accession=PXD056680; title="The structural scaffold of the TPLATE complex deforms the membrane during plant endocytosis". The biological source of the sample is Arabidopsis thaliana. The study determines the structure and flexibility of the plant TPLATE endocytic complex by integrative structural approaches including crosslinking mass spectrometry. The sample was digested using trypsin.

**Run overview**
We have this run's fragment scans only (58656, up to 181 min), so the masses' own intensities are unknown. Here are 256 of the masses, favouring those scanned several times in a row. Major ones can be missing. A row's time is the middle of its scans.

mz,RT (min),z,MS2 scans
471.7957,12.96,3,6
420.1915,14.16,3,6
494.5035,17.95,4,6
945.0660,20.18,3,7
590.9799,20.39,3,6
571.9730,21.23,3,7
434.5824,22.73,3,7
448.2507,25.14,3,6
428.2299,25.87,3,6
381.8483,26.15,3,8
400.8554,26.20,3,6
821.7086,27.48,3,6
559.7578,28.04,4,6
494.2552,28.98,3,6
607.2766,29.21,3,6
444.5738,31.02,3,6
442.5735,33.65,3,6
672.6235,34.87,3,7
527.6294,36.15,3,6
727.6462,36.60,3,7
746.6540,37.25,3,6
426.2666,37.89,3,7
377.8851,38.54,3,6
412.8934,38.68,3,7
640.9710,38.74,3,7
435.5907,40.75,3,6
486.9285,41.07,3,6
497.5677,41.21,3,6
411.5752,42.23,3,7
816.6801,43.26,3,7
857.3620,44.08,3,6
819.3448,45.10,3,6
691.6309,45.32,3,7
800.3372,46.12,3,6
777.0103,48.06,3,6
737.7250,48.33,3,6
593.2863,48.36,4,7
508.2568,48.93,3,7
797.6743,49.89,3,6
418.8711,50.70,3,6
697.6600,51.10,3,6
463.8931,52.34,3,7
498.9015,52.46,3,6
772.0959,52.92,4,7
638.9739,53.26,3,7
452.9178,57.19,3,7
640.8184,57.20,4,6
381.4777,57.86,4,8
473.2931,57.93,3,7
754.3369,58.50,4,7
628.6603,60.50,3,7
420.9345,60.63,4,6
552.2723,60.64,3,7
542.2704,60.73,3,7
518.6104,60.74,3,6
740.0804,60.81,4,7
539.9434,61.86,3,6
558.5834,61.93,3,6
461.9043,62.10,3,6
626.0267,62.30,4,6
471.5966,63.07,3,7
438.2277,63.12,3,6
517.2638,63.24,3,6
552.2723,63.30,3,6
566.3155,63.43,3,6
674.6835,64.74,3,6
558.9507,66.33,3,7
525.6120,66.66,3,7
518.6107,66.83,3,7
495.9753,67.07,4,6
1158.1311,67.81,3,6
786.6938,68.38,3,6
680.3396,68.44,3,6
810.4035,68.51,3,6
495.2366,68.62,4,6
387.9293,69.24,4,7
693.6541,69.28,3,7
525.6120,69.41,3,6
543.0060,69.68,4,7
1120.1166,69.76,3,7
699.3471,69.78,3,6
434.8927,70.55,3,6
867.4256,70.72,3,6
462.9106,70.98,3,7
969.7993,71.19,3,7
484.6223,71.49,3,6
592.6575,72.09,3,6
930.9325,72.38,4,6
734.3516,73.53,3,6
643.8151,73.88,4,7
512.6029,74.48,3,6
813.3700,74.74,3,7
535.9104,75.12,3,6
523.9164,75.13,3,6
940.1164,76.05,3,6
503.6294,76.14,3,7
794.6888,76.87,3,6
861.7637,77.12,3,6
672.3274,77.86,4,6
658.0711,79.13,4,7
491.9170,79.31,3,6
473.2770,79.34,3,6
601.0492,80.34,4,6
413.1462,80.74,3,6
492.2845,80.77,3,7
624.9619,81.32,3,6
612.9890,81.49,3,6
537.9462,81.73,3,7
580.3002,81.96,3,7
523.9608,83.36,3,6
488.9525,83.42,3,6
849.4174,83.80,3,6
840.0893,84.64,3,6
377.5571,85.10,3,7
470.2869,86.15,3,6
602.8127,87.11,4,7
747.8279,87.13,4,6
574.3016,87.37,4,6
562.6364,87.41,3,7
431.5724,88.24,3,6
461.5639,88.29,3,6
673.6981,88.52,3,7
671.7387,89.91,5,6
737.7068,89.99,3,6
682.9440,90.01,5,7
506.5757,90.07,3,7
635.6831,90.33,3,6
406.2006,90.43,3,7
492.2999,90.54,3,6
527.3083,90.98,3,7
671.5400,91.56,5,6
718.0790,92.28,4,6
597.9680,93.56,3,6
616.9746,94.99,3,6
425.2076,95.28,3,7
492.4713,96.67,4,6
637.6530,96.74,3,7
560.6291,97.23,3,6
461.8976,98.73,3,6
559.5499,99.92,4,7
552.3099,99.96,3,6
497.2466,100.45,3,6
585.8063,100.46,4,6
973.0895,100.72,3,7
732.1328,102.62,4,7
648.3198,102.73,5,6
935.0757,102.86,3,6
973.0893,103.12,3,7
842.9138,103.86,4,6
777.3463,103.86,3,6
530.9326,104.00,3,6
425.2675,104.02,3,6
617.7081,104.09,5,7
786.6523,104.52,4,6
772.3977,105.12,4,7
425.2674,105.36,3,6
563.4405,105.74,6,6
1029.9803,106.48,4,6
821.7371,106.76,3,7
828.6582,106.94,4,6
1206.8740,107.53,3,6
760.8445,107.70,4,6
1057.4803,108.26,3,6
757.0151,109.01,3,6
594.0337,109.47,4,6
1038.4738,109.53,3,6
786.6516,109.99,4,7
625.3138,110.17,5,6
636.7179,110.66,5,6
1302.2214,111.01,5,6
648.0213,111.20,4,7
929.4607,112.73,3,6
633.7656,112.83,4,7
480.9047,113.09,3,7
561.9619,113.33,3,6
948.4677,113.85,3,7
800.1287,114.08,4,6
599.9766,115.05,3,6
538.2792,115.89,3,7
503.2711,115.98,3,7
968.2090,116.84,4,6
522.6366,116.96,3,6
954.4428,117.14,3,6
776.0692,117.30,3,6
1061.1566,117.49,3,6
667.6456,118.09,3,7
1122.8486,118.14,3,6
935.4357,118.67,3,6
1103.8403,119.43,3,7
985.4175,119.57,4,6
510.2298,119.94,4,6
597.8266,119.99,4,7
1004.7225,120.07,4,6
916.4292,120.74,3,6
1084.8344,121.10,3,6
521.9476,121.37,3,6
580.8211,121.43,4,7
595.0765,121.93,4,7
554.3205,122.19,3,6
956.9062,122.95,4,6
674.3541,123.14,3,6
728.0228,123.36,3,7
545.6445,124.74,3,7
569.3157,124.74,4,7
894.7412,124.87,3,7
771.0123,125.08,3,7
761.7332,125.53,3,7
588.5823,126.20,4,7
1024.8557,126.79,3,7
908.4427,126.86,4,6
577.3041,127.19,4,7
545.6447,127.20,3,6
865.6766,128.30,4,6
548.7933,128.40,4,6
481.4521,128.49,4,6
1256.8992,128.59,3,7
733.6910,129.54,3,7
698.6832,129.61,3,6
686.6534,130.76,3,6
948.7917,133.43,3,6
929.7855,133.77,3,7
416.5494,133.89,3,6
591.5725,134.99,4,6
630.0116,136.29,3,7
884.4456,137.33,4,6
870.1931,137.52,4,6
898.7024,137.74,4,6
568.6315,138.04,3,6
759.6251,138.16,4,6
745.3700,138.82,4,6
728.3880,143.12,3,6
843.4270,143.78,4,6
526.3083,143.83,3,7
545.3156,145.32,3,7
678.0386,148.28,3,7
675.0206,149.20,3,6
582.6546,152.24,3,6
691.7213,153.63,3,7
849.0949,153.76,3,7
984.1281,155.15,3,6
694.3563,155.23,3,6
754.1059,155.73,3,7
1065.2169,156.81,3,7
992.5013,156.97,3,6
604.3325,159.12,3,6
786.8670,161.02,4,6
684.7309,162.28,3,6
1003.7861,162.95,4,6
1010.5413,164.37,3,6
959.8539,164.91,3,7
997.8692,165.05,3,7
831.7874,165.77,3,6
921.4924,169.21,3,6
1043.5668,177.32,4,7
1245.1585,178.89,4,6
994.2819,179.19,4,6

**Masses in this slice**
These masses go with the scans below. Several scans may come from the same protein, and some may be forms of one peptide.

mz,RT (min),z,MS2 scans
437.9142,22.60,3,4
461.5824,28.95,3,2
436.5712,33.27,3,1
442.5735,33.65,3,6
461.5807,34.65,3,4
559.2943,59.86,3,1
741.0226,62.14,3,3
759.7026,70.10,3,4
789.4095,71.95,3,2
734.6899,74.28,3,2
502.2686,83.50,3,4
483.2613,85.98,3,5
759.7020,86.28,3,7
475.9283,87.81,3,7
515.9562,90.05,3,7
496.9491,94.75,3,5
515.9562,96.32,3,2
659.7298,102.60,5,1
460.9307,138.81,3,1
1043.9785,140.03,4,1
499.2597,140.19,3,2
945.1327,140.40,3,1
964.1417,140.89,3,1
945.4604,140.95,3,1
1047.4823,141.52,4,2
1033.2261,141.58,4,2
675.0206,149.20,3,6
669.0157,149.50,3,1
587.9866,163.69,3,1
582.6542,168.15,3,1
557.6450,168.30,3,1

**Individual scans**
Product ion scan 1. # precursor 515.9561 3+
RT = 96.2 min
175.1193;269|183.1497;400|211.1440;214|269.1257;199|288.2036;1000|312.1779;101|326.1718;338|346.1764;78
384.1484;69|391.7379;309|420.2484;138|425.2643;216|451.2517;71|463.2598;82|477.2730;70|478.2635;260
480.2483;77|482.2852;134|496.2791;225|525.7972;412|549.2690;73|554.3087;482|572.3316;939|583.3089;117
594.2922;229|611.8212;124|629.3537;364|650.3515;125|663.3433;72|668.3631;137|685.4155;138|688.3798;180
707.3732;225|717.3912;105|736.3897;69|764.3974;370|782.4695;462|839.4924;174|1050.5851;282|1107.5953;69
Peaks accounted for:
175.1193 → y1
312.1779 → y2
425.2643 → y3
572.3316 → y4
685.4155 → y5
782.4695 → y6
391.7379 → y6^2+
477.2730 → y8^2+
1050.5851 → y9
525.7972 → y9^2+
583.3089 → y10^2+
688.3798 → y12^2+
496.2791 → b4
650.3515 → b6
764.3974 → b7
478.2635 → b4-18
183.1497 → PL-28 internal
211.1440 → PL internal
269.1257 → PGN internal
326.1718 → PLD internal
480.2483 → PLDPG internal
594.2922 → PLDPGN internal
Sequence: (cam)-LPLDPGNPLFLHR
Match probability: 35%
Alternative assignments: LPLD(cam)PGNPLFLHR (35%); other (30%)
Source protein: SH3 domain-containing protein (AXX17_At2g06100, A0A178VS05), if the peptide is right

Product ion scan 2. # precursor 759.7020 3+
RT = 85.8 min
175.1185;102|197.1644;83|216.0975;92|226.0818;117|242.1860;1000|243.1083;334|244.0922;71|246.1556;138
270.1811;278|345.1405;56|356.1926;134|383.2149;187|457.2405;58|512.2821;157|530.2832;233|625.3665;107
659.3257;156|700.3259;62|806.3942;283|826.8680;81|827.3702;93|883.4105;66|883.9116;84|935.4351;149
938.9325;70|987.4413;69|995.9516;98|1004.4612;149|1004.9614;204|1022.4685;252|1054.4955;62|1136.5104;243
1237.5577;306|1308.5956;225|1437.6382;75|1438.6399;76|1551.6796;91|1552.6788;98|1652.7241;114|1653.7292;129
Peaks accounted for:
175.1185 → y1
246.1556 → y2
383.2149 → y3
530.2832 → y4
659.3257 → y5
806.3942 → y6
935.4351 → y7
1022.4685 → y8
1136.5104 → y9
1237.5577 → y10
1308.5956 → y11
1437.6382 → y12
1551.6796 → y13
1652.7241 → y14
826.8680 → y14^2+
883.4105 → y15^2+
1004.4612 → y17^2+
270.1811 → b2
512.2821 → b4
625.3665 → b5
938.9325 → y16-17^2+
995.9516 → y17-17^2+
242.1860 → a2
216.0975 → TN internal
226.0818 → NE-18 internal
243.1083 → NQ internal
244.0922 → NE internal
345.1405 → TNE internal
356.1926 → NQL internal
457.2405 → NQLT internal
827.3702 → y14^2+ M+1
883.9116 → y15^2+ M+1
1004.9614 → y17^2+ M+1
1438.6399 → y12 M+1
1552.6788 → y13 M+1
1653.7292 → y14 M+1
Sequence: (cam)-IVNQLTNEATNSEFEFHAR
Match probability: 65%
Alternative assignments: other (35%)
Source protein: SH3 domain-containing protein (AXX17_At2g06100, A0A178VS05), if the peptide is right

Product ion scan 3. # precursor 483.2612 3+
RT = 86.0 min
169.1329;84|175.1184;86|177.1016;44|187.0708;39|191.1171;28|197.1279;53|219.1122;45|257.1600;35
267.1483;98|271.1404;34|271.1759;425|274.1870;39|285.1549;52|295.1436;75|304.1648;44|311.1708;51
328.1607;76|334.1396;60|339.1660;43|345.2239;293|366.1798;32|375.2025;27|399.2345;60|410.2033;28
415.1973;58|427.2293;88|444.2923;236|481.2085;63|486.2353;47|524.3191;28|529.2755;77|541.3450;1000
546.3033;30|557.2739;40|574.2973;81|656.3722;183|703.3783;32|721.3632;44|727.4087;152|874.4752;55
Peaks accounted for:
175.1184 → y1
274.1870 → y2
345.2239 → y3
444.2923 → y4
541.3450 → y5
271.1759 → y5^2+
656.3722 → y6
727.4087 → y7
874.4752 → y8
271.1404 → b3
328.1607 → b4
427.2293 → b5
574.2973 → b6
721.3632 → b7
257.1600 → y2-17
524.3191 → y5-17
410.2033 → b5-17
557.2739 → b6-17
399.2345 → a5
546.3033 → a6
169.1329 → PV-28 internal
187.0708 → AD internal
191.1171 → FA-28 internal
197.1279 → PV internal
219.1122 → FA internal
267.1483 → FF-28 internal
285.1549 → QGV internal
295.1436 → FF internal
304.1648 → GVF internal
334.1396 → FAD internal
366.1798 → FFA internal
481.2085 → FFAD internal
Sequence: AAQGVFFADPVAVR
Match probability: 99%
Source protein: SH3 domain-containing protein (AXX17_At2g06100, A0A178VS05)

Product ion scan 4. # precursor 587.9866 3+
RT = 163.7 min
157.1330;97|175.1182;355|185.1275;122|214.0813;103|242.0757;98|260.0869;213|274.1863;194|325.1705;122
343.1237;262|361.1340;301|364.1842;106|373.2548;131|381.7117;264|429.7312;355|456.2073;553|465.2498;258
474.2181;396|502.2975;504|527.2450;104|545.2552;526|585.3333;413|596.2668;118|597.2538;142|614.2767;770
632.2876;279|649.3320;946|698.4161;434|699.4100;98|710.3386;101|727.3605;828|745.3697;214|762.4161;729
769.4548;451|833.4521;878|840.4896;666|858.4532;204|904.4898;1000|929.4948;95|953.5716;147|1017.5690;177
Peaks accounted for:
175.1182 → y1
274.1863 → y2
373.2548 → y3
502.2975 → y4
649.3320 → y5
325.1705 → y5^2+
762.4161 → y6
381.7117 → y6^2+
833.4521 → y7
904.4898 → y8
1017.5690 → y9
260.0869 → b2
361.1340 → b3
474.2181 → b4
545.2552 → b5
632.2876 → b6
745.3697 → b7
858.4532 → b8
929.4948 → b9
585.3333 → y5-64
698.4161 → y6-64
769.4548 → y7-64
840.4896 → y8-64
953.5716 → y9-64
242.0757 → b2-18
343.1237 → b3-18
456.2073 → b4-18
527.2450 → b5-18
614.2767 → b6-18
727.3605 → b7-18
157.1330 → IA-28 internal
185.1275 → IA internal
Sequence: (cam)-SDTIASLLAALM(ox)EVVR
Match probability: 50%
Alternative assignments: SD(cam)TIASLLAALM(ox)EVVR (20%); other (30%)
Source protein: SH3 domain-containing protein (AXX17_At2g06100, A0A178VS05), if the peptide is right

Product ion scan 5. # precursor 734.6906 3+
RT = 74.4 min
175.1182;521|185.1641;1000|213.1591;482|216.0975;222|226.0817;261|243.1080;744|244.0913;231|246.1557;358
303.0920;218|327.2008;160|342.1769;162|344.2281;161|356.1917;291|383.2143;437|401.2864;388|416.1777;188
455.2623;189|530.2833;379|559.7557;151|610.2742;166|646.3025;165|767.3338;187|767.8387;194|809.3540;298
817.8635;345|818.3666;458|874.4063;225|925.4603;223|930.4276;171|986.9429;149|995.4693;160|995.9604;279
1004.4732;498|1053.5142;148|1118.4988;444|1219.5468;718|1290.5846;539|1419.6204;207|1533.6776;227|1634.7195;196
Peaks accounted for:
175.1182 → y1
246.1557 → y2
383.2143 → y3
530.2833 → y4
1004.4732 → y8
1118.4988 → y9
559.7557 → y9^2+
1219.5468 → y10
610.2742 → y10^2+
1290.5846 → y11
1419.6204 → y12
1533.6776 → y13
767.3338 → y13^2+
1634.7195 → y14
817.8635 → y14^2+
874.4063 → y15^2+
995.4693 → y17^2+
213.1591 → b2
327.2008 → b3
455.2623 → b4
809.3540 → y14-17^2+
986.9429 → y17-17^2+
185.1641 → a2
216.0975 → TN internal
226.0817 → NE-18 internal
243.1080 → NQ internal
244.0913 → NE internal
342.1769 → VNQ internal
356.1917 → NQL internal
416.1777 → TNEA internal
767.8387 → y13^2+ M+1
818.3666 → y14^2+ M+1
Sequence: IVNQLTNEATNSEFE(-h2o)FHAR
Match probability: 30%
Alternative assignments: IVNQLTNEATNSE(-h2o)FEFHAR (30%); IVNQLTNEATNS(-h2o)EFEFHAR (25%)
Source protein: SH3 domain-containing protein (AXX17_At2g06100, A0A178VS05)

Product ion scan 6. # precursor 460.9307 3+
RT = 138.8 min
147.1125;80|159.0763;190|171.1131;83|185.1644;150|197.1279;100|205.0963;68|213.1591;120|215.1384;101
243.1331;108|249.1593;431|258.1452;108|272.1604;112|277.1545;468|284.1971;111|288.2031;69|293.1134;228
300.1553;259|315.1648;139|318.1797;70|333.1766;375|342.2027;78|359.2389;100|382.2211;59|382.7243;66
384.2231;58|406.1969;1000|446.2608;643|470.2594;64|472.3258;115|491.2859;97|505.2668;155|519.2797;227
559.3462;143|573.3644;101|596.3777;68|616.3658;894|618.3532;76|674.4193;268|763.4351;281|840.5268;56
Peaks accounted for:
147.1125 → y1
333.1766 → y2
446.2608 → y3
559.3462 → y4
616.3658 → y5
763.4351 → y6
382.2211 → y6^2+
277.1545 → b2
406.1969 → b3
519.2797 → b4
618.3532 → b5
315.1648 → y2-18
249.1593 → a2
491.2859 → a4
171.1131 → GI internal
185.1644 → IV-28 internal
205.0963 → FG internal
213.1591 → IV internal
215.1384 → EI-28 internal
243.1331 → EI internal
272.1604 → LE(cam)-28 internal
284.1971 → GIL internal
293.1134 → YE internal
300.1553 → LE(cam) internal
318.1797 → FGI internal
342.2027 → EIV internal
470.2594 → GILE(cam) internal
505.2668 → YEIV internal
Sequence: LYEIVFGILE(cam)K
Match probability: 90%
Source protein: SH3 domain-containing protein (AXX17_At2g06100, A0A178VS05)

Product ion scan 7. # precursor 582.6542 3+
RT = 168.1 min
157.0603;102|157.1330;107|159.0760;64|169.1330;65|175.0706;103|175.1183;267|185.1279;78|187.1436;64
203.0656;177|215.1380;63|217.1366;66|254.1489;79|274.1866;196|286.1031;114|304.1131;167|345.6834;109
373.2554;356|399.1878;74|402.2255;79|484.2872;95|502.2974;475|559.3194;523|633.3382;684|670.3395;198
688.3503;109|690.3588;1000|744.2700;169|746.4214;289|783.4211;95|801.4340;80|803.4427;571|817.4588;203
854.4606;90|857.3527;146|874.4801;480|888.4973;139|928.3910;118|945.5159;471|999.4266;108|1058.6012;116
Peaks accounted for:
175.1183 → y1
274.1866 → y2
373.2554 → y3
502.2974 → y4
690.3588 → y5
345.6834 → y5^2+
803.4427 → y6
402.2255 → y6^2+
874.4801 → y7
945.5159 → y8
1058.6012 → y9
203.0656 → b2
304.1131 → b3
688.3503 → b7
801.4340 → b8
484.2872 → y4-18
286.1031 → b3-18
399.1878 → b4-18
670.3395 → b7-18
783.4211 → b8-18
854.4606 → b9-18
175.0706 → a2
157.1330 → IA-28 internal
159.0760 → AS internal
185.1279 → IA internal
187.1436 → TI-28 internal
215.1380 → TI internal
Sequence: SDTIASLLAALM(cam)EVVR
Match probability: 50%
Alternative assignments: SDTIASLLAALME(cam)VVR (20%); other (30%)
Source protein: SH3 domain-containing protein (AXX17_At2g06100, A0A178VS05), if the peptide is right

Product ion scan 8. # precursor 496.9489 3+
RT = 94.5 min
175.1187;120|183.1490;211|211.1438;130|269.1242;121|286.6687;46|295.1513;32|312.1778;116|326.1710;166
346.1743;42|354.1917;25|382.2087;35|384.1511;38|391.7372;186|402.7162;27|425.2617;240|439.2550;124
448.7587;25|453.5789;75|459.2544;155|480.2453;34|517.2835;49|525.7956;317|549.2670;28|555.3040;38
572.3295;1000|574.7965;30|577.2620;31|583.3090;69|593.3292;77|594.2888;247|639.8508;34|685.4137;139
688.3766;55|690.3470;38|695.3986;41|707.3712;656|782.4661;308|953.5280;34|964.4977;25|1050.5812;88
Peaks accounted for:
175.1187 → y1
312.1778 → y2
425.2617 → y3
572.3295 → y4
286.6687 → y4^2+
685.4137 → y5
782.4661 → y6
391.7372 → y6^2+
448.7587 → y7^2+
953.5280 → y8
1050.5812 → y9
525.7956 → y9^2+
583.3090 → y10^2+
639.8508 → y11^2+
688.3766 → y12^2+
459.2544 → y12^3+
211.1438 → b2
439.2550 → b4
593.3292 → b6
707.3712 → b7
295.1513 → y2-17
555.3040 → y4-17
517.2835 → y9-17^2+
574.7965 → y10-17^2+
690.3470 → b7-17
183.1490 → a2
269.1242 → PGN internal
326.1710 → PLD internal
382.2087 → GNPL internal
384.1511 → DPGN internal
480.2453 → PLDPG internal
594.2888 → PLDPGN internal
Sequence: LPLDPGNPLFLHR
Match probability: 99%
Source protein: SH3 domain-containing protein (AXX17_At2g06100, A0A178VS05)

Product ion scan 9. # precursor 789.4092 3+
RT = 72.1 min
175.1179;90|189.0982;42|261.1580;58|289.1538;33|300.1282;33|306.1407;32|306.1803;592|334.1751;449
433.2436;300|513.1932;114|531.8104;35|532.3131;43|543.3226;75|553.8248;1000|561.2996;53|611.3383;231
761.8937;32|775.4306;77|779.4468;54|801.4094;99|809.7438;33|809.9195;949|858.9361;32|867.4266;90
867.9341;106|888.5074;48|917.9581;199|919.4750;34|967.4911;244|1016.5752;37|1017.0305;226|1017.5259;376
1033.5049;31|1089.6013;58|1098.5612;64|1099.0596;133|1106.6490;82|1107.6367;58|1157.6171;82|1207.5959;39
Peaks accounted for:
175.1179 → y1
543.3226 → y5
1106.6490 → y10
553.8248 → y10^2+
611.3383 → y11^2+
809.9195 → y15^2+
867.4266 → y16^2+
917.9581 → y17^2+
967.4911 → y18^2+
1017.0305 → y19^2+
1098.5612 → y20^2+
334.1751 → b2
433.2436 → b3
532.3131 → b4
779.4468 → y7-17
1089.6013 → y10-17
801.4094 → y15-17^2+
306.1803 → a2
513.1932 → PANDD internal
867.9341 → y16^2+ M+1
1017.5259 → y19^2+ M+1
1099.0596 → y20^2+ M+1
Sequence: (cam)-IYVVTDPANDDPVNPRPGTLR
Match probability: 85%
Alternative assignments: other (15%)
Source protein: Putative pectate lyase 11 (At3g27400, Q9LTZ0)

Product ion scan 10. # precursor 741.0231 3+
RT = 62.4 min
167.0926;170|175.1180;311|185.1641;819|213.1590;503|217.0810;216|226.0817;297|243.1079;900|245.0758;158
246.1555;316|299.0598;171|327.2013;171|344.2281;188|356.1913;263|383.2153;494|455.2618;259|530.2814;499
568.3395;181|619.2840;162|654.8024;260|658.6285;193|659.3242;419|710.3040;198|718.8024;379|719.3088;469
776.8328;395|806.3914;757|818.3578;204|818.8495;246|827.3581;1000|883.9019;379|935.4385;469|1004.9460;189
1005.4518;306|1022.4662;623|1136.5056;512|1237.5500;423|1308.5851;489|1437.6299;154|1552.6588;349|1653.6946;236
Peaks accounted for:
175.1180 → y1
246.1555 → y2
383.2153 → y3
530.2814 → y4
659.3242 → y5
806.3914 → y6
935.4385 → y7
1022.4662 → y8
1136.5056 → y9
1237.5500 → y10
619.2840 → y10^2+
1308.5851 → y11
654.8024 → y11^2+
1437.6299 → y12
1552.6588 → y13
776.8328 → y13^2+
1653.6946 → y14
827.3581 → y14^2+
883.9019 → y15^2+
1004.9460 → y17^2+
213.1590 → b2
327.2013 → b3
455.2618 → b4
568.3395 → b5
1005.4518 → y8-17
710.3040 → y12-18^2+
818.3578 → y14-18^2+
818.8495 → y14-17^2+
185.1641 → a2
217.0810 → TN(deam) internal
243.1079 → NQ internal
245.0758 → N(deam)E internal
356.1913 → NQL internal
Sequence: IVNQLTN(deam)EATNSEFEFHAR
Match probability: 99%
Source protein: SH3 domain-containing protein (AXX17_At2g06100, A0A178VS05)

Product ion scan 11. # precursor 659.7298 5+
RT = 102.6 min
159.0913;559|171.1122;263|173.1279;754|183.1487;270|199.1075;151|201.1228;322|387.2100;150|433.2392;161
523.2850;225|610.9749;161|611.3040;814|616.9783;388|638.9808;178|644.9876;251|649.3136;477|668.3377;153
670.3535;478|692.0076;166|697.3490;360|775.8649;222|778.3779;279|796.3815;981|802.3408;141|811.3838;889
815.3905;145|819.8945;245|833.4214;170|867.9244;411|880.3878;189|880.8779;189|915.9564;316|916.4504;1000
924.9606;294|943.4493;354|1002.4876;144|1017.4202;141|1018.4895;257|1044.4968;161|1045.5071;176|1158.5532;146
Peaks accounted for: none made
Sequence: not identified

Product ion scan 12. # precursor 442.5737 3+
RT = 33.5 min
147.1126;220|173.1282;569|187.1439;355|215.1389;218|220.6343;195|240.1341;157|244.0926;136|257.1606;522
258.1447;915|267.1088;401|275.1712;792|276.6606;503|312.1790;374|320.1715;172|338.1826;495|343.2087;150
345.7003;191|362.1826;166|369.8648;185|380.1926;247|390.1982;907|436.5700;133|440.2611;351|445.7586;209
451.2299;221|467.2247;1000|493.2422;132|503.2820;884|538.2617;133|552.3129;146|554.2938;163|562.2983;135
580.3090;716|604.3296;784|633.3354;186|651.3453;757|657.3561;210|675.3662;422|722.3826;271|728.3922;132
Peaks accounted for:
147.1126 → y1
275.1712 → y2
390.1982 → y3
503.2820 → y4
604.3296 → y5
675.3662 → y6
338.1826 → b3
467.2247 → b4
580.3090 → b5
651.3453 → b6
722.3826 → b7
257.1606 → y2-18
258.1447 → y2-17
657.3561 → y6-18
728.3922 → y7-18
554.2938 → y10-18^2+
320.1715 → b3-18
562.2983 → b5-18
633.3354 → b6-18
173.1282 → a2
552.3129 → a5
436.5700 → precursor-18^3+
187.1439 → TL-28 internal
215.1389 → TL internal
244.0926 → DQ internal
267.1088 → HE internal
362.1826 → IHE-18 internal
380.1926 → IHE internal
451.2299 → HELA internal
Sequence: SIHELAATLDQK
Match probability: 99%
Source protein: SH3 domain-containing protein (AXX17_At2g06100, A0A178VS05)

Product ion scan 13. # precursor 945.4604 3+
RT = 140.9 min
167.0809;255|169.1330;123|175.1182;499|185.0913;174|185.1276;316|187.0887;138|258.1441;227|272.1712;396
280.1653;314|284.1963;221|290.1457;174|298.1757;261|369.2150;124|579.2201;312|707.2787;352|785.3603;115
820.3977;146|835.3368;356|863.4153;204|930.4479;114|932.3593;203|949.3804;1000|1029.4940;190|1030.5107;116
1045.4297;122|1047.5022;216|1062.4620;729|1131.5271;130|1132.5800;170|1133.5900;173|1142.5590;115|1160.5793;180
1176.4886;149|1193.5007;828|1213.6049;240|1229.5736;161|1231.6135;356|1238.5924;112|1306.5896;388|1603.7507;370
Peaks accounted for:
175.1182 → y1
290.1457 → y2
579.2201 → y4
707.2787 → y5
835.3368 → y6
949.3804 → y7
1062.4620 → y8
1193.5007 → y9
1306.5896 → y10
1603.7507 → y13
185.1276 → b2
284.1963 → b3
863.4153 → b8
1047.5022 → b10
1160.5793 → b11
1231.6135 → b12
932.3593 → y7-17
1045.4297 → y8-17
1176.4886 → y9-17
1029.4940 → b10-18
1142.5590 → b11-18
1213.6049 → b12-18
1132.5800 → a11
167.0809 → PS-18 internal
185.0913 → PS internal
280.1653 → PSL-18 internal
298.1757 → PSL internal
369.2150 → PSLA internal
1133.5900 → a11 M+1
Sequence: LAVYN(deam)SVDPSLAPSLLMLNQQC(cam)EDR
Match probability: 90%
Source protein: SH3 domain-containing protein (AXX17_At2g06100, A0A178VS05)

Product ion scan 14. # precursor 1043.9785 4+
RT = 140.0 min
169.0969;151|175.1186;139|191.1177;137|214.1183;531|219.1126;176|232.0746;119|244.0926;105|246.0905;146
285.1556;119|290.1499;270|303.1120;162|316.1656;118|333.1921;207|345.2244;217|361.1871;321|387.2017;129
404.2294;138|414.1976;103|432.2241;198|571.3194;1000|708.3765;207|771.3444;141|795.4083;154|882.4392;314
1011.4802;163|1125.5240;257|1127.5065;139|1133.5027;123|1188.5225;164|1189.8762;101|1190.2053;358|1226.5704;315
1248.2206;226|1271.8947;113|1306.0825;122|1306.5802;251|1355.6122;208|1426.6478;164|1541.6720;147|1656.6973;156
Peaks accounted for: none made
Sequence: not identified

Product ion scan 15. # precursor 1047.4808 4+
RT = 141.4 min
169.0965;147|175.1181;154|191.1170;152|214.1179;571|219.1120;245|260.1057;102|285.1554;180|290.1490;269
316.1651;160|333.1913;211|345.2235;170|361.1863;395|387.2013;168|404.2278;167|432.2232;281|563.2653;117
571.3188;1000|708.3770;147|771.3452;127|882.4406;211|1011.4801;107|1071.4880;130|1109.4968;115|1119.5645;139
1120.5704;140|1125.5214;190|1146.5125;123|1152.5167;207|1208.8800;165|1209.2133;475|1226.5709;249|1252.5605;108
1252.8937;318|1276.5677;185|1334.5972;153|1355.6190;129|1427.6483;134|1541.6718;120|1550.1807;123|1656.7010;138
Peaks accounted for:
175.1181 → y1
345.2235 → y3
571.3188 → y5
708.3770 → y6
882.4406 → y8
1011.4801 → y9
1125.5214 → y10
1226.5709 → y11
1355.6190 → y12
1541.6718 → y14
771.3452 → y14^2+
1656.7010 → y15
1334.5972 → y24^2+
1427.6483 → y26^2+
1109.4968 → y30^3+
1208.8800 → y33^3+
1252.5605 → y34^3+
214.1179 → b3
361.1863 → b4
432.2232 → b5
563.2653 → b6
333.1913 → a4
404.2278 → a5
191.1170 → AF-28 internal
219.1120 → AF internal
260.1057 → AMG internal
285.1554 → VNA internal
290.1490 → AAF internal
1209.2133 → y33^3+ M+1
1252.8937 → y34^3+ M+1
Sequence: AAAFAMGLQDIDESVH(cam)VNAFSDALDDAETNESSHPEGIR
Match probability: 35%
Alternative assignments: other (65%)
Source protein: SH3 domain-containing protein (AXX17_At2g06100, A0A178VS05), if the peptide is right

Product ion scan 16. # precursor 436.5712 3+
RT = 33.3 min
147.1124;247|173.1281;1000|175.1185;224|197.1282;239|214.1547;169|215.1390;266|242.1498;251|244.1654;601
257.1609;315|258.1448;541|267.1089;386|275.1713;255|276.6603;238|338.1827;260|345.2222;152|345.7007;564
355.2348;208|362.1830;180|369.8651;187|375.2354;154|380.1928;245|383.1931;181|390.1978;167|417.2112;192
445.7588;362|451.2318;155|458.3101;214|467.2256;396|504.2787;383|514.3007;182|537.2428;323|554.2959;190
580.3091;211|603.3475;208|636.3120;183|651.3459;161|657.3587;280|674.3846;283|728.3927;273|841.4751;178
Relative to scan 12, the neutral mass is about 18.01 Da lighter. Recurring here: that scan's b3, b4, b5, b6, y1, y2 and y3. Shifted by that mass: scan 12's y6 to 657.3587.
Peaks accounted for:
147.1124 → y1
275.1713 → y2
390.1978 → y3
657.3587 → y6
728.3927 → y7
841.4751 → y8
554.2959 → y10^2+
369.8651 → y10^3+
338.1827 → b3
467.2256 → b4
580.3091 → b5
651.3459 → b6
257.1609 → y2-18
258.1448 → y2-17
173.1281 → a2
362.1830 → IHE-18 internal
380.1928 → IHE internal
383.1931 → AT(-h2o)LD internal
451.2318 → HELA internal
Sequence: SIHELAAT(-h2o)LDQK
Match probability: 80%
Alternative assignments: SIHELAATLD(-h2o)QK (5%); other (15%)
Source protein: SH3 domain-containing protein (AXX17_At2g06100, A0A178VS05)

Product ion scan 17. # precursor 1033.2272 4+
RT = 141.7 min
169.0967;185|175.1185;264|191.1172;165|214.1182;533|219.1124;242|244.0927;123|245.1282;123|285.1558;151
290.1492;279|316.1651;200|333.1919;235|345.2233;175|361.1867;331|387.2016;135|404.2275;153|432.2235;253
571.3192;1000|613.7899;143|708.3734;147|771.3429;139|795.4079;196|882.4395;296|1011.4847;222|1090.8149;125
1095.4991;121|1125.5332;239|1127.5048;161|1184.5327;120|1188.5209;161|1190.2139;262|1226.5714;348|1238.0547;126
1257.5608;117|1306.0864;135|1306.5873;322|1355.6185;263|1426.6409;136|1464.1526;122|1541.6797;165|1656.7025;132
Peaks accounted for:
175.1185 → y1
345.2233 → y3
571.3192 → y5
708.3734 → y6
795.4079 → y7
882.4395 → y8
1011.4847 → y9
1125.5332 → y10
1226.5714 → y11
613.7899 → y11^2+
1355.6185 → y12
1426.6409 → y13
1541.6797 → y14
771.3429 → y14^2+
1656.7025 → y15
1306.0864 → y24^2+
214.1182 → b3
361.1867 → b4
432.2235 → b5
333.1919 → a4
404.2275 → a5
191.1172 → AF-28 internal
219.1124 → AF internal
244.0927 → QD internal
285.1558 → VNA internal
290.1492 → AAF internal
1306.5873 → y24^2+ M+1
Sequence: AAAFAMGLQDIDESVHVNAFSDALDDAETNESSHPEGIR
Match probability: 90%
Source protein: SH3 domain-containing protein (AXX17_At2g06100, A0A178VS05)

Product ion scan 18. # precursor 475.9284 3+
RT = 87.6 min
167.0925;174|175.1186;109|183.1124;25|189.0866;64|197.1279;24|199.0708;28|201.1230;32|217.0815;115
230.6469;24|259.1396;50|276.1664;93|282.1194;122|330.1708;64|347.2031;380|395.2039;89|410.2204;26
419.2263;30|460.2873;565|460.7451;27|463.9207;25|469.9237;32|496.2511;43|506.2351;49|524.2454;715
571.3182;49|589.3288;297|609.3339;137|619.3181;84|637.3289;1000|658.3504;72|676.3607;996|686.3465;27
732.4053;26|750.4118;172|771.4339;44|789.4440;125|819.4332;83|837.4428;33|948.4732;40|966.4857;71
Peaks accounted for:
175.1186 → y1
276.1664 → y2
347.2031 → y3
460.2873 → y4
230.6469 → y4^2+
589.3288 → y5
676.3607 → y6
789.4440 → y7
282.1194 → b2
395.2039 → b3
524.2454 → b4
637.3289 → b5
750.4118 → b6
837.4428 → b7
419.2263 → b7^2+
966.4857 → b8
259.1396 → y2-17
571.3182 → y5-18
658.3504 → y6-18
771.4339 → y7-18
506.2351 → b4-18
619.3181 → b5-18
732.4053 → b6-18
819.4332 → b7-18
410.2204 → b7-18^2+
948.4732 → b8-18
167.0925 → a1
496.2511 → a4
609.3339 → a5
469.9237 → precursor-18^3+
183.1124 → SL-18 internal
189.0866 → SE-28 internal
199.0708 → SE-18 internal
201.1230 → SL internal
217.0815 → SE internal
Sequence: H(cam)SLEILSELATR
Match probability: 65%
Alternative assignments: (cam)-HSLEILSELATR (5%); other (30%)
Source protein: SH3 domain-containing protein (AXX17_At2g06100, A0A178VS05), if the peptide is right

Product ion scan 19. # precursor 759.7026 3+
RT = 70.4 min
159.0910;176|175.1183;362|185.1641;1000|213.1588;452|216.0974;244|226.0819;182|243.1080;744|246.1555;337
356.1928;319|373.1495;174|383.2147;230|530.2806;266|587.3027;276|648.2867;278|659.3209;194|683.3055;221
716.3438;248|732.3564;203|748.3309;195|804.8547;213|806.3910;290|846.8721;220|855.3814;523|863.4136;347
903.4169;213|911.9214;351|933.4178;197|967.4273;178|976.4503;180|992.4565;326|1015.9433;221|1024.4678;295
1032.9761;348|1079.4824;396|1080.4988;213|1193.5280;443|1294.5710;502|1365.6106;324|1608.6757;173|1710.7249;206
Peaks accounted for:
175.1183 → y1
246.1555 → y2
383.2147 → y3
530.2806 → y4
716.3438 → y5
863.4136 → y6
992.4565 → y7
1079.4824 → y8
1193.5280 → y9
1294.5710 → y10
1365.6106 → y11
683.3055 → y11^2+
1608.6757 → y13
804.8547 → y13^2+
855.3814 → y14^2+
911.9214 → y15^2+
1032.9761 → y17^2+
213.1588 → b2
846.8721 → y14-17^2+
903.4169 → y15-17^2+
967.4273 → y16-17^2+
1024.4678 → y17-17^2+
185.1641 → a2
216.0974 → TN internal
243.1080 → NQ internal
356.1928 → NQL internal
Sequence: IVNQLTNEATNSEFE(cam)FHAR
Match probability: 40%
Alternative assignments: IVNQLTNEATNSE(cam)FEFHAR (30%); IVNQLTNEATNSEFEFH(cam)AR (5%); other (25%)
Source protein: SH3 domain-containing protein (AXX17_At2g06100, A0A178VS05), if the peptide is right

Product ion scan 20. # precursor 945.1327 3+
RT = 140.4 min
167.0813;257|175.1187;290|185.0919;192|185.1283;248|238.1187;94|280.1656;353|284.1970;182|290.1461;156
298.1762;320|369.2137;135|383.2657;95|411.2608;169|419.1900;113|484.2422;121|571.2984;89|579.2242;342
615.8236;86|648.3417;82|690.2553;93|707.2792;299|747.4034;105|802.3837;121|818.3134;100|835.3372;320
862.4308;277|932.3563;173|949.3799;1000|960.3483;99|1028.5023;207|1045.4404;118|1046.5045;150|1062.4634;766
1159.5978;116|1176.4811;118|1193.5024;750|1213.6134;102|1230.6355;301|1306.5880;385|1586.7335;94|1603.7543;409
Compared with scan 13, this peptide measures about 0.98 Da lighter. Shared peaks include that scan's y4, y5, y6, y7, y8, y9, y10 and y13. Shifted by that mass: that scan's b8 to 862.4308, b11 to 1159.5978, b12 to 1230.6355.
Peaks accounted for:
175.1187 → y1
290.1461 → y2
419.1900 → y3
579.2242 → y4
707.2792 → y5
835.3372 → y6
949.3799 → y7
1062.4634 → y8
1193.5024 → y9
1306.5880 → y10
1603.7543 → y13
802.3837 → y13^2+
185.1283 → b2
284.1970 → b3
648.3417 → b6
747.4034 → b7
862.4308 → b8
1159.5978 → b11
1230.6355 → b12
690.2553 → y5-17
818.3134 → y6-17
932.3563 → y7-17
1045.4404 → y8-17
1176.4811 → y9-17
1586.7335 → y13-17
1028.5023 → b10-18
1213.6134 → b12-17
167.0813 → PS-18 internal
185.0919 → PS internal
280.1656 → PSL-18 internal
298.1762 → PSL internal
369.2137 → PSLA internal
411.2608 → PSLL internal
Sequence: LAVYNSVDPSLAPSLLMLNQQC(cam)EDR
Match probability: 99%
Source protein: SH3 domain-containing protein (AXX17_At2g06100, A0A178VS05)

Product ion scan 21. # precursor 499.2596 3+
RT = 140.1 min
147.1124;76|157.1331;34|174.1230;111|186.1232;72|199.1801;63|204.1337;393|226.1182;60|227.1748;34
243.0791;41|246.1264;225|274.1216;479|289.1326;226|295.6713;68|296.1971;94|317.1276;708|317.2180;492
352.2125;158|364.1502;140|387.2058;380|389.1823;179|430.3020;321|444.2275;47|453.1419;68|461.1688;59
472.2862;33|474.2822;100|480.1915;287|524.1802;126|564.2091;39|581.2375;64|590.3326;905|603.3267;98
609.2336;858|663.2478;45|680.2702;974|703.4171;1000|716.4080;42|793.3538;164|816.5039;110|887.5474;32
Peaks accounted for:
147.1124 → y1
204.1337 → y2
317.2180 → y3
430.3020 → y4
590.3326 → y5
295.6713 → y5^2+
703.4171 → y6
352.2125 → y6^2+
816.5039 → y7
317.1276 → b2
480.1915 → b3
609.2336 → b4
680.2702 → b5
793.3538 → b6
186.1232 → y2-18
289.1326 → a2
581.2375 → a4
199.1801 → IL-28 internal
227.1748 → IL internal
246.1264 → LC(cam)-28 internal
274.1216 → LC(cam) internal
364.1502 → YEA internal
387.2058 → ILC(cam) internal
444.2275 → C(cam)ILG internal
453.1419 → C(cam)YE internal
524.1802 → C(cam)YEA internal
Sequence: (cam)-VC(cam)YEAILC(cam)ILGK
Match probability: 90%
Source protein: SH3 domain-containing protein (AXX17_At2g06100, A0A178VS05)

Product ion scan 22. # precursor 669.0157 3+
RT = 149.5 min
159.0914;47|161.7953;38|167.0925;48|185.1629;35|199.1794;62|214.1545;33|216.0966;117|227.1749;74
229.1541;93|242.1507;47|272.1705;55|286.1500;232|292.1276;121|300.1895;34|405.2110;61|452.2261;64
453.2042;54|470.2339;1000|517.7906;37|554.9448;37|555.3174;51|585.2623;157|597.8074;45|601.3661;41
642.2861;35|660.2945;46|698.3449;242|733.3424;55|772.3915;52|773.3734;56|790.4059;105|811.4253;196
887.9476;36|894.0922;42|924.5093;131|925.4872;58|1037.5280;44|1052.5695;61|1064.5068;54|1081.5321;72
Peaks accounted for:
286.1500 → y2
470.2339 → y4
585.2623 → y5
698.3449 → y6
811.4253 → y7
924.5093 → y8
1052.5695 → y9
216.0966 → b2
790.4059 → b7
1081.5321 → b9
452.2261 → y4-18
453.2042 → y4-17
660.2945 → b6-17
772.3915 → b7-18
773.3734 → b7-17
1064.5068 → b9-17
199.1794 → IL-28 internal
214.1545 → QL-28 internal
227.1749 → IL internal
242.1507 → QL internal
292.1276 → YQ internal
405.2110 → LYQ internal
Sequence: SQFNSILYQLLLDPSE(-h2o)R
Match probability: 65%
Alternative assignments: SQFNSILYQLLLDPS(-h2o)ER (20%); other (15%)
Source protein: SH3 domain-containing protein (AXX17_At2g06100, A0A178VS05)

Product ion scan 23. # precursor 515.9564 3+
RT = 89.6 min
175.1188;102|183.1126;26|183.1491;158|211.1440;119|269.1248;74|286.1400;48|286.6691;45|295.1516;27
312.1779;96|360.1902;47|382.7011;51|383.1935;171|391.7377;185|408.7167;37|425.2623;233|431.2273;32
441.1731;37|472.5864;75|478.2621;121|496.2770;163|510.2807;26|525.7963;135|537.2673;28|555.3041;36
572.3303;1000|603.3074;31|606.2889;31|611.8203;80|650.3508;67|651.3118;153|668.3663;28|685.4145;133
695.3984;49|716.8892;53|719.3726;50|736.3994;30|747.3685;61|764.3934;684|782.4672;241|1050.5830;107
Relative to scan 8, the neutral mass is about 57.02 Da heavier. Shared peaks include scan 8's y3, y4, y4^2+, y5, y6, y6^2+, y9 and y9^2+. Moved by the same mass, divided by the ion's charge: that scan's b4 to 496.2770, b6 to 650.3508, b7 to 764.3934, y10^2+ to 611.8203, y11^2+ to 668.3663.
Peaks accounted for:
175.1188 → y1
312.1779 → y2
425.2623 → y3
572.3303 → y4
286.6691 → y4^2+
685.4145 → y5
782.4672 → y6
391.7377 → y6^2+
1050.5830 → y9
525.7963 → y9^2+
611.8203 → y10^2+
668.3663 → y11^2+
716.8892 → y12^2+
211.1440 → b2
496.2770 → b4
650.3508 → b6
764.3934 → b7
295.1516 → y2-17
555.3041 → y4-17
603.3074 → y10-17^2+
478.2621 → b4-18
747.3685 → b7-17
183.1491 → a2
736.3994 → a7
510.2807 → precursor-17^3+
269.1248 → PGN internal
286.1400 → LD(cam) internal
383.1935 → PLD(cam) internal
441.1731 → D(cam)PGN internal
537.2673 → PLD(cam)PG internal
651.3118 → PLD(cam)PGN internal
Sequence: LPLD(cam)PGNPLFLHR
Match probability: 90%
Source protein: SH3 domain-containing protein (AXX17_At2g06100, A0A178VS05)

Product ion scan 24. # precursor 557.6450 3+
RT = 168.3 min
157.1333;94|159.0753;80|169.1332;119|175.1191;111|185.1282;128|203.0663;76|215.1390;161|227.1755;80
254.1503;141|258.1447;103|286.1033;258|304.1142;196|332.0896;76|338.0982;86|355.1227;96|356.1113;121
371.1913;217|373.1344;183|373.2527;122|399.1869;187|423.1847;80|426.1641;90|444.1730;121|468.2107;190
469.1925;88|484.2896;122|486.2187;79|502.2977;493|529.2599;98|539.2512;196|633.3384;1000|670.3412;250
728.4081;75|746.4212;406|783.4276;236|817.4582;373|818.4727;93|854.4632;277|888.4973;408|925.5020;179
Peaks accounted for:
175.1191 → y1
373.2527 → y3
502.2977 → y4
633.3384 → y5
746.4212 → y6
817.4582 → y7
888.4973 → y8
203.0663 → b2
304.1142 → b3
670.3412 → b7
783.4276 → b8
854.4632 → b9
925.5020 → b10
484.2896 → y4-18
728.4081 → y6-18
286.1033 → b3-18
399.1869 → b4-18
539.2512 → b6-18
157.1333 → IA-28 internal
185.1282 → IA internal
215.1390 → TI internal
227.1755 → LL internal
254.1503 → IAS(-h2o) internal
Sequence: SDTIAS(-h2o)LLAALMEVVR
Match probability: 80%
Alternative assignments: other (20%)
Source protein: SH3 domain-containing protein (AXX17_At2g06100, A0A178VS05), if the peptide is right

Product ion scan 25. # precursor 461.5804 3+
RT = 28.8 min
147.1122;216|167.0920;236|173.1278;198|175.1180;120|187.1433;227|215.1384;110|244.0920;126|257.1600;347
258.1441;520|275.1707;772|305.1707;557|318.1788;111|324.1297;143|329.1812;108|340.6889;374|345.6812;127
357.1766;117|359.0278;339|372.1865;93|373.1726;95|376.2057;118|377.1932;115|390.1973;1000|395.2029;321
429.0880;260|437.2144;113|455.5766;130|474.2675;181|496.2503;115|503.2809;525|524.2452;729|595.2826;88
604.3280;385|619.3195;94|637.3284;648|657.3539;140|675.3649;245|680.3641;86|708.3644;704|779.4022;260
Relative to scan 12, this peptide measures about 57.02 Da heavier. Shared peaks include scan 12's y1, y2, y3, y4, y5 and y6. Moved by the same mass: scan 12's b3 to 395.2029, b4 to 524.2452, b5 to 637.3284, b6 to 708.3644, b7 to 779.4022.
Peaks accounted for:
147.1122 → y1
275.1707 → y2
390.1973 → y3
503.2809 → y4
604.3280 → y5
675.3649 → y6
395.2029 → b3
524.2452 → b4
637.3284 → b5
708.3644 → b6
779.4022 → b7
257.1600 → y2-18
258.1441 → y2-17
372.1865 → y3-18
373.1726 → y3-17
657.3539 → y6-18
329.1812 → y6-18^2+
377.1932 → b3-18
619.3195 → b5-18
345.6812 → b6-18^2+
173.1278 → a2
496.2503 → a4
455.5766 → precursor-18^3+
187.1433 → TL-28 internal
215.1384 → TL internal
244.0920 → DQ internal
324.1297 → H(cam)E internal
357.1766 → LDQ internal
437.2144 → IH(cam)E internal
Sequence: SIH(cam)ELAATLDQK
Match probability: 70%
Alternative assignments: (cam)-SIHELAATLDQK (5%); other (25%)
Source protein: SH3 domain-containing protein (AXX17_At2g06100, A0A178VS05), if the peptide is right

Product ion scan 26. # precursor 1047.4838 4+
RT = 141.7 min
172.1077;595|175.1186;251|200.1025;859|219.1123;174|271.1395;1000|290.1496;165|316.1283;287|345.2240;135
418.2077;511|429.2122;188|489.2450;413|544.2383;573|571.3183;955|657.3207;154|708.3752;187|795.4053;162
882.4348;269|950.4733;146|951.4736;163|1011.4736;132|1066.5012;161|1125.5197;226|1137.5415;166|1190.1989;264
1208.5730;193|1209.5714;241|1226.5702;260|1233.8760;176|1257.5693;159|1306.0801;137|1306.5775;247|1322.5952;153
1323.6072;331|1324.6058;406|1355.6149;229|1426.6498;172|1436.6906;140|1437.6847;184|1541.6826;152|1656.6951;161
Peaks accounted for:
175.1186 → y1
345.2240 → y3
571.3183 → y5
708.3752 → y6
795.4053 → y7
882.4348 → y8
1011.4736 → y9
1125.5197 → y10
1226.5702 → y11
1355.6149 → y12
1426.6498 → y13
1541.6826 → y14
1656.6951 → y15
1306.0801 → y24^2+
200.1025 → b2
271.1395 → b3
418.2077 → b4
489.2450 → b5
1323.6072 → b25^2+
1208.5730 → y11-18
1257.5693 → b24-17^2+
172.1077 → a2
219.1123 → AF internal
290.1496 → AAF internal
1209.5714 → y11-18 M+1
1306.5775 → y24^2+ M+1
Sequence: (cam)-AAAFAMGLQDIDESVHVNAFSDALDDAETNESSHPEGIR
Match probability: 40%
Alternative assignments: other (60%)
Source protein: SH3 domain-containing protein (AXX17_At2g06100, A0A178VS05), if the peptide is right

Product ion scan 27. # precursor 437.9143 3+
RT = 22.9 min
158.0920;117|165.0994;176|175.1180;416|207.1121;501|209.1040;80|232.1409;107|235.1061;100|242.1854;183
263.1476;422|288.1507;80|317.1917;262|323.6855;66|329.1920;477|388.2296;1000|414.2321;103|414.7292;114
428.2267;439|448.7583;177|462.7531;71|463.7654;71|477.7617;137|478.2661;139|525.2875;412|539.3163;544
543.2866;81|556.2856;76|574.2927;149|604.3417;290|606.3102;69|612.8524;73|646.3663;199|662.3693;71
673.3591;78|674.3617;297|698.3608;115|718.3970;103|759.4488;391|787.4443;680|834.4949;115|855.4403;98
Peaks accounted for:
175.1180 → y1
317.1917 → y3
388.2296 → y4
525.2875 → y5
263.1476 → y5^2+
834.4949 → y8
539.3163 → y10^2+
612.8524 → y11^2+
235.1061 → b2
288.1507 → b5^2+
674.3617 → b6
787.4443 → b7
462.7531 → b8^2+
158.0920 → y1-17
604.3417 → y11-17^2+
207.1121 → a2
646.3663 → a6
759.4488 → a7
209.1040 → HA internal
Sequence: SFSRPVLHAAAR
Match probability: 99%
Source protein: SH3 domain-containing protein (AXX17_At2g06100, A0A178VS05)

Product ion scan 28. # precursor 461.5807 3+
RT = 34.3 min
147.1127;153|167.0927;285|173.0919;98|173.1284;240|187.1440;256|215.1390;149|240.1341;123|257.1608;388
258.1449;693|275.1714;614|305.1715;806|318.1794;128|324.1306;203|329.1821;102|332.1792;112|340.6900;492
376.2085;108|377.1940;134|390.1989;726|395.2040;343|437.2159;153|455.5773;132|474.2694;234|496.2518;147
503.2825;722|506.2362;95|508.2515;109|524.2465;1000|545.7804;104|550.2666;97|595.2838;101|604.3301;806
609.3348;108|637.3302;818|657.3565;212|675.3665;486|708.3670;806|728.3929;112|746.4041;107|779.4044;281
Against scan 12, the neutral mass is about 57.02 Da heavier. The peaks in common include that scan's y1, y2, y3, y4, y5 and y6. Shifted by that mass: scan 12's b3 to 395.2040, b4 to 524.2465, b5 to 637.3302, b6 to 708.3670, b7 to 779.4044.
Peaks accounted for:
147.1127 → y1
275.1714 → y2
390.1989 → y3
503.2825 → y4
604.3301 → y5
675.3665 → y6
746.4041 → y7
395.2040 → b3
524.2465 → b4
637.3302 → b5
708.3670 → b6
779.4044 → b7
257.1608 → y2-18
258.1449 → y2-17
657.3565 → y6-18
329.1821 → y6-18^2+
728.3929 → y7-18
377.1940 → b3-18
506.2362 → b4-18
545.7804 → b10-18^2+
173.1284 → a2
496.2518 → a4
609.3348 → a5
455.5773 → precursor-18^3+
173.0919 → AT internal
187.1440 → TL-28 internal
215.1390 → TL internal
324.1306 → H(cam)E internal
437.2159 → IH(cam)E internal
508.2515 → H(cam)ELA internal
Sequence: SIH(cam)ELAATLDQK
Match probability: 65%
Alternative assignments: (cam)-SIHELAATLDQK (10%); other (25%)
Source protein: SH3 domain-containing protein (AXX17_At2g06100, A0A178VS05), if the peptide is right

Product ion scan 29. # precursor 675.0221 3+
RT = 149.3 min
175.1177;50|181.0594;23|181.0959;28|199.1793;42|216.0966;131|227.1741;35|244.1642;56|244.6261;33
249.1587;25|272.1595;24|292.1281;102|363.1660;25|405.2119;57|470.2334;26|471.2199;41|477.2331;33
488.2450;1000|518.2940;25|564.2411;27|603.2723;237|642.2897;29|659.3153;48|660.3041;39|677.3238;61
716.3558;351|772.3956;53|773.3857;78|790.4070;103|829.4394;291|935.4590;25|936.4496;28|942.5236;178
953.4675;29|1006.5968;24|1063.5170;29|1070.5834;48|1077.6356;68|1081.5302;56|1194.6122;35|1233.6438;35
Peaks accounted for:
175.1177 → y1
488.2450 → y4
244.6261 → y4^2+
603.2723 → y5
716.3558 → y6
829.4394 → y7
942.5236 → y8
1070.5834 → y9
1233.6438 → y10
216.0966 → b2
363.1660 → b3
564.2411 → b5
677.3238 → b6
790.4070 → b7
953.4675 → b8
1081.5302 → b9
1194.6122 → b10
470.2334 → y4-18
471.2199 → y4-17
659.3153 → b6-18
772.3956 → b7-18
773.3857 → b7-17
935.4590 → b8-18
936.4496 → b8-17
1063.5170 → b9-18
199.1793 → IL-28 internal
227.1741 → IL internal
292.1281 → YQ internal
405.2119 → LYQ internal
518.2940 → ILYQ internal
Sequence: SQFNSILYQLLLDPSER
Match probability: 99%
Source protein: SH3 domain-containing protein (AXX17_At2g06100, A0A178VS05)

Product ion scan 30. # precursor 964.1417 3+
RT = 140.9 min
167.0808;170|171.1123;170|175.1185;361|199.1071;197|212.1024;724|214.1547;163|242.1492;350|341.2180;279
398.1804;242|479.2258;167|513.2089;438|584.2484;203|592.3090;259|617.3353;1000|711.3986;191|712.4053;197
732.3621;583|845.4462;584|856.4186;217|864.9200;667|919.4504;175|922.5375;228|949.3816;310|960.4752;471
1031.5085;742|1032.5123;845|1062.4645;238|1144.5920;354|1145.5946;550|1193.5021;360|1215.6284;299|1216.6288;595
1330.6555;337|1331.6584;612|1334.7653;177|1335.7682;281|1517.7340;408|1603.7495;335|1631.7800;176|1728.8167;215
Peaks accounted for:
175.1185 → y1
949.3816 → y7
1062.4645 → y8
1193.5021 → y9
1603.7495 → y13
171.1123 → b1
242.1492 → b2
341.2180 → b3
919.4504 → b8
1216.6288 → b11
214.1547 → a2
Sequence: (cam)-LAVYNSVDPSLAPSLLMLNQQC(cam)EDR
Match probability: 40%
Alternative assignments: other (60%)
Source protein: SH3 domain-containing protein (AXX17_At2g06100, A0A178VS05), if the peptide is right

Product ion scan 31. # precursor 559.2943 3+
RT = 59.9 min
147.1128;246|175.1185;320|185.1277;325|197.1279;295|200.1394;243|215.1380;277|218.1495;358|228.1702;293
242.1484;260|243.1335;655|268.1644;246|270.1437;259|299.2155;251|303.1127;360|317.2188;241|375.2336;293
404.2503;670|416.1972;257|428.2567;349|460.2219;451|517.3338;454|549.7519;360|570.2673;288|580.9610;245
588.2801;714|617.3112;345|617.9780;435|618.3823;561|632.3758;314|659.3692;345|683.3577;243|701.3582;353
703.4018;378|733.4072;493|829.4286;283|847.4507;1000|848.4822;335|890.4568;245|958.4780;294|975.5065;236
Peaks accounted for:
147.1128 → y1
218.1495 → y2
317.2188 → y3
404.2503 → y4
517.3338 → y5
618.3823 → y6
733.4072 → y7
847.4507 → y8
975.5065 → y9
460.2219 → b4
588.2801 → b5
701.3582 → b6
829.4286 → b7
200.1394 → y2-18
958.4780 → y9-17
570.2673 → b5-18
683.3577 → b6-18
197.1279 → TL-18 internal
215.1380 → TL internal
242.1484 → QI internal
Sequence: (carb)-ATLMQIQNDTISVAK
Match probability: 30%
Alternative assignments: other (70%)
Source protein: SH3 domain-containing protein (AXX17_At2g06100, A0A178VS05), if the peptide is right

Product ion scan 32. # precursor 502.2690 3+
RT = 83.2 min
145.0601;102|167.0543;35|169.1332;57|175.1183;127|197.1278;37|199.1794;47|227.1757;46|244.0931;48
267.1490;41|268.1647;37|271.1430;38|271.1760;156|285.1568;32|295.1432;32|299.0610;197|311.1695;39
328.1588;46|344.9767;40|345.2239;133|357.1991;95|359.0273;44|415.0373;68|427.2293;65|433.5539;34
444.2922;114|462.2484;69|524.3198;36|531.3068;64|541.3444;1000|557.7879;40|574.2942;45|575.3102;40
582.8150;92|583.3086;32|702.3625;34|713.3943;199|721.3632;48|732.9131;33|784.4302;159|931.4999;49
Against scan 3, this peptide measures about 57.02 Da heavier. The peaks in common include that scan's b5, b6, b7, y1, y3, y4, y5 and y5^2+. Shifted by that mass: scan 3's y6 to 713.3943, y7 to 784.4302, y8 to 931.4999.
Peaks accounted for:
175.1183 → y1
345.2239 → y3
444.2922 → y4
541.3444 → y5
271.1760 → y5^2+
713.3943 → y6
357.1991 → y6^2+
784.4302 → y7
931.4999 → y8
271.1430 → b3
328.1588 → b4
427.2293 → b5
574.2942 → b6
721.3632 → b7
524.3198 → y5-17
169.1332 → PV-28 internal
197.1278 → PV internal
244.0931 → AD(cam) internal
267.1490 → FF-28 internal
268.1647 → PVA internal
285.1568 → QGV internal
295.1432 → FF internal
Sequence: AAQGVFFAD(cam)PVAVR
Match probability: 90%
Source protein: SH3 domain-containing protein (AXX17_At2g06100, A0A178VS05)

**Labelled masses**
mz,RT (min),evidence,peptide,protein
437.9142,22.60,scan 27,SFSRPVLHAAAR,SH3 domain-containing protein (A0A178VS05)
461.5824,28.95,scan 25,SIH(cam)ELAATLDQK (uncertain),"SH3 domain-containing protein (A0A178VS05), if the peptide is right"
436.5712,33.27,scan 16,SIHELAAT(-h2o)LDQK (site uncertain),SH3 domain-containing protein (A0A178VS05)
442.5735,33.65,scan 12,SIHELAATLDQK,SH3 domain-containing protein (A0A178VS05)
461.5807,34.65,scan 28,SIH(cam)ELAATLDQK (uncertain),"SH3 domain-containing protein (A0A178VS05), if the peptide is right"
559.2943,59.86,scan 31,(carb)-ATLMQIQNDTISVAK (only a guess),"SH3 domain-containing protein (A0A178VS05), if the peptide is right"
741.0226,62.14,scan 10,IVNQLTN(deam)EATNSEFEFHAR,SH3 domain-containing protein (A0A178VS05)
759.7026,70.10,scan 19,IVNQLTNEATNSEFE(cam)FHAR (only a guess),"SH3 domain-containing protein (A0A178VS05), if the peptide is right"
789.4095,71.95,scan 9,(cam)-IYVVTDPANDDPVNPRPGTLR,At3g27400
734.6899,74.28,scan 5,IVNQLTNEATNSEFE(-h2o)FHAR (site uncertain),SH3 domain-containing protein (A0A178VS05)
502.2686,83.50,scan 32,AAQGVFFAD(cam)PVAVR,SH3 domain-containing protein (A0A178VS05)
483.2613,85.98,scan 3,AAQGVFFADPVAVR,SH3 domain-containing protein (A0A178VS05)
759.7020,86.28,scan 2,(cam)-IVNQLTNEATNSEFEFHAR (uncertain),"SH3 domain-containing protein (A0A178VS05), if the peptide is right"
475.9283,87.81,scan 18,H(cam)SLEILSELATR (uncertain),"SH3 domain-containing protein (A0A178VS05), if the peptide is right"
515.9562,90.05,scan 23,LPLD(cam)PGNPLFLHR,SH3 domain-containing protein (A0A178VS05)
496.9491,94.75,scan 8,LPLDPGNPLFLHR,SH3 domain-containing protein (A0A178VS05)
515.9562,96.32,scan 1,(cam)-LPLDPGNPLFLHR (only a guess),"SH3 domain-containing protein (A0A178VS05), if the peptide is right"
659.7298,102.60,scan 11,no label,-
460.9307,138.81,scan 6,LYEIVFGILE(cam)K,SH3 domain-containing protein (A0A178VS05)
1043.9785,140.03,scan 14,no label,-
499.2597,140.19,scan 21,(cam)-VC(cam)YEAILC(cam)ILGK,SH3 domain-containing protein (A0A178VS05)
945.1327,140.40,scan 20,LAVYNSVDPSLAPSLLMLNQQC(cam)EDR,SH3 domain-containing protein (A0A178VS05)
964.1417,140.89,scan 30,(cam)-LAVYNSVDPSLAPSLLMLNQQC(cam)EDR (only a guess),"SH3 domain-containing protein (A0A178VS05), if the peptide is right"
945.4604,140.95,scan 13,LAVYN(deam)SVDPSLAPSLLMLNQQC(cam)EDR,SH3 domain-containing protein (A0A178VS05)
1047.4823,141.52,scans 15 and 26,(cam)-AAAFAMGLQDIDESVHVNAFSDALDDAETNESSHPEGIR (only a guess),"SH3 domain-containing protein (A0A178VS05), if the peptide is right"
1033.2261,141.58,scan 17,AAAFAMGLQDIDESVHVNAFSDALDDAETNESSHPEGIR,SH3 domain-containing protein (A0A178VS05)
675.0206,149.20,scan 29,SQFNSILYQLLLDPSER,SH3 domain-containing protein (A0A178VS05)
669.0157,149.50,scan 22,SQFNSILYQLLLDPSE(-h2o)R (site uncertain),SH3 domain-containing protein (A0A178VS05)
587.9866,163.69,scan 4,(cam)-SDTIASLLAALM(ox)EVVR (uncertain),"SH3 domain-containing protein (A0A178VS05), if the peptide is right"
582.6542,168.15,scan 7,SDTIASLLAALM(cam)EVVR (uncertain),"SH3 domain-containing protein (A0A178VS05), if the peptide is right"
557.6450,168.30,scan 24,SDTIAS(-h2o)LLAALMEVVR (uncertain),"SH3 domain-containing protein (A0A178VS05), if the peptide is right"

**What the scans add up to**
- Scans 3, 5, 6, 8, 10, 12, 13, 16, 17, 20, 21, 22, 23, 27, 29 and 32: 10 peptides of SH3 domain-containing protein (AXX17_At2g06100, A0A178VS05). These scans cover residues 109-120, 134-158, 209-227, 249-259, 298-324, 391-419, 478-489 and 499-537 of its 1196 residues. Scans 1, 2, 4, 7, 15, 18, 19, 24, 25, 26, 28, 30 and 31 may belong here too.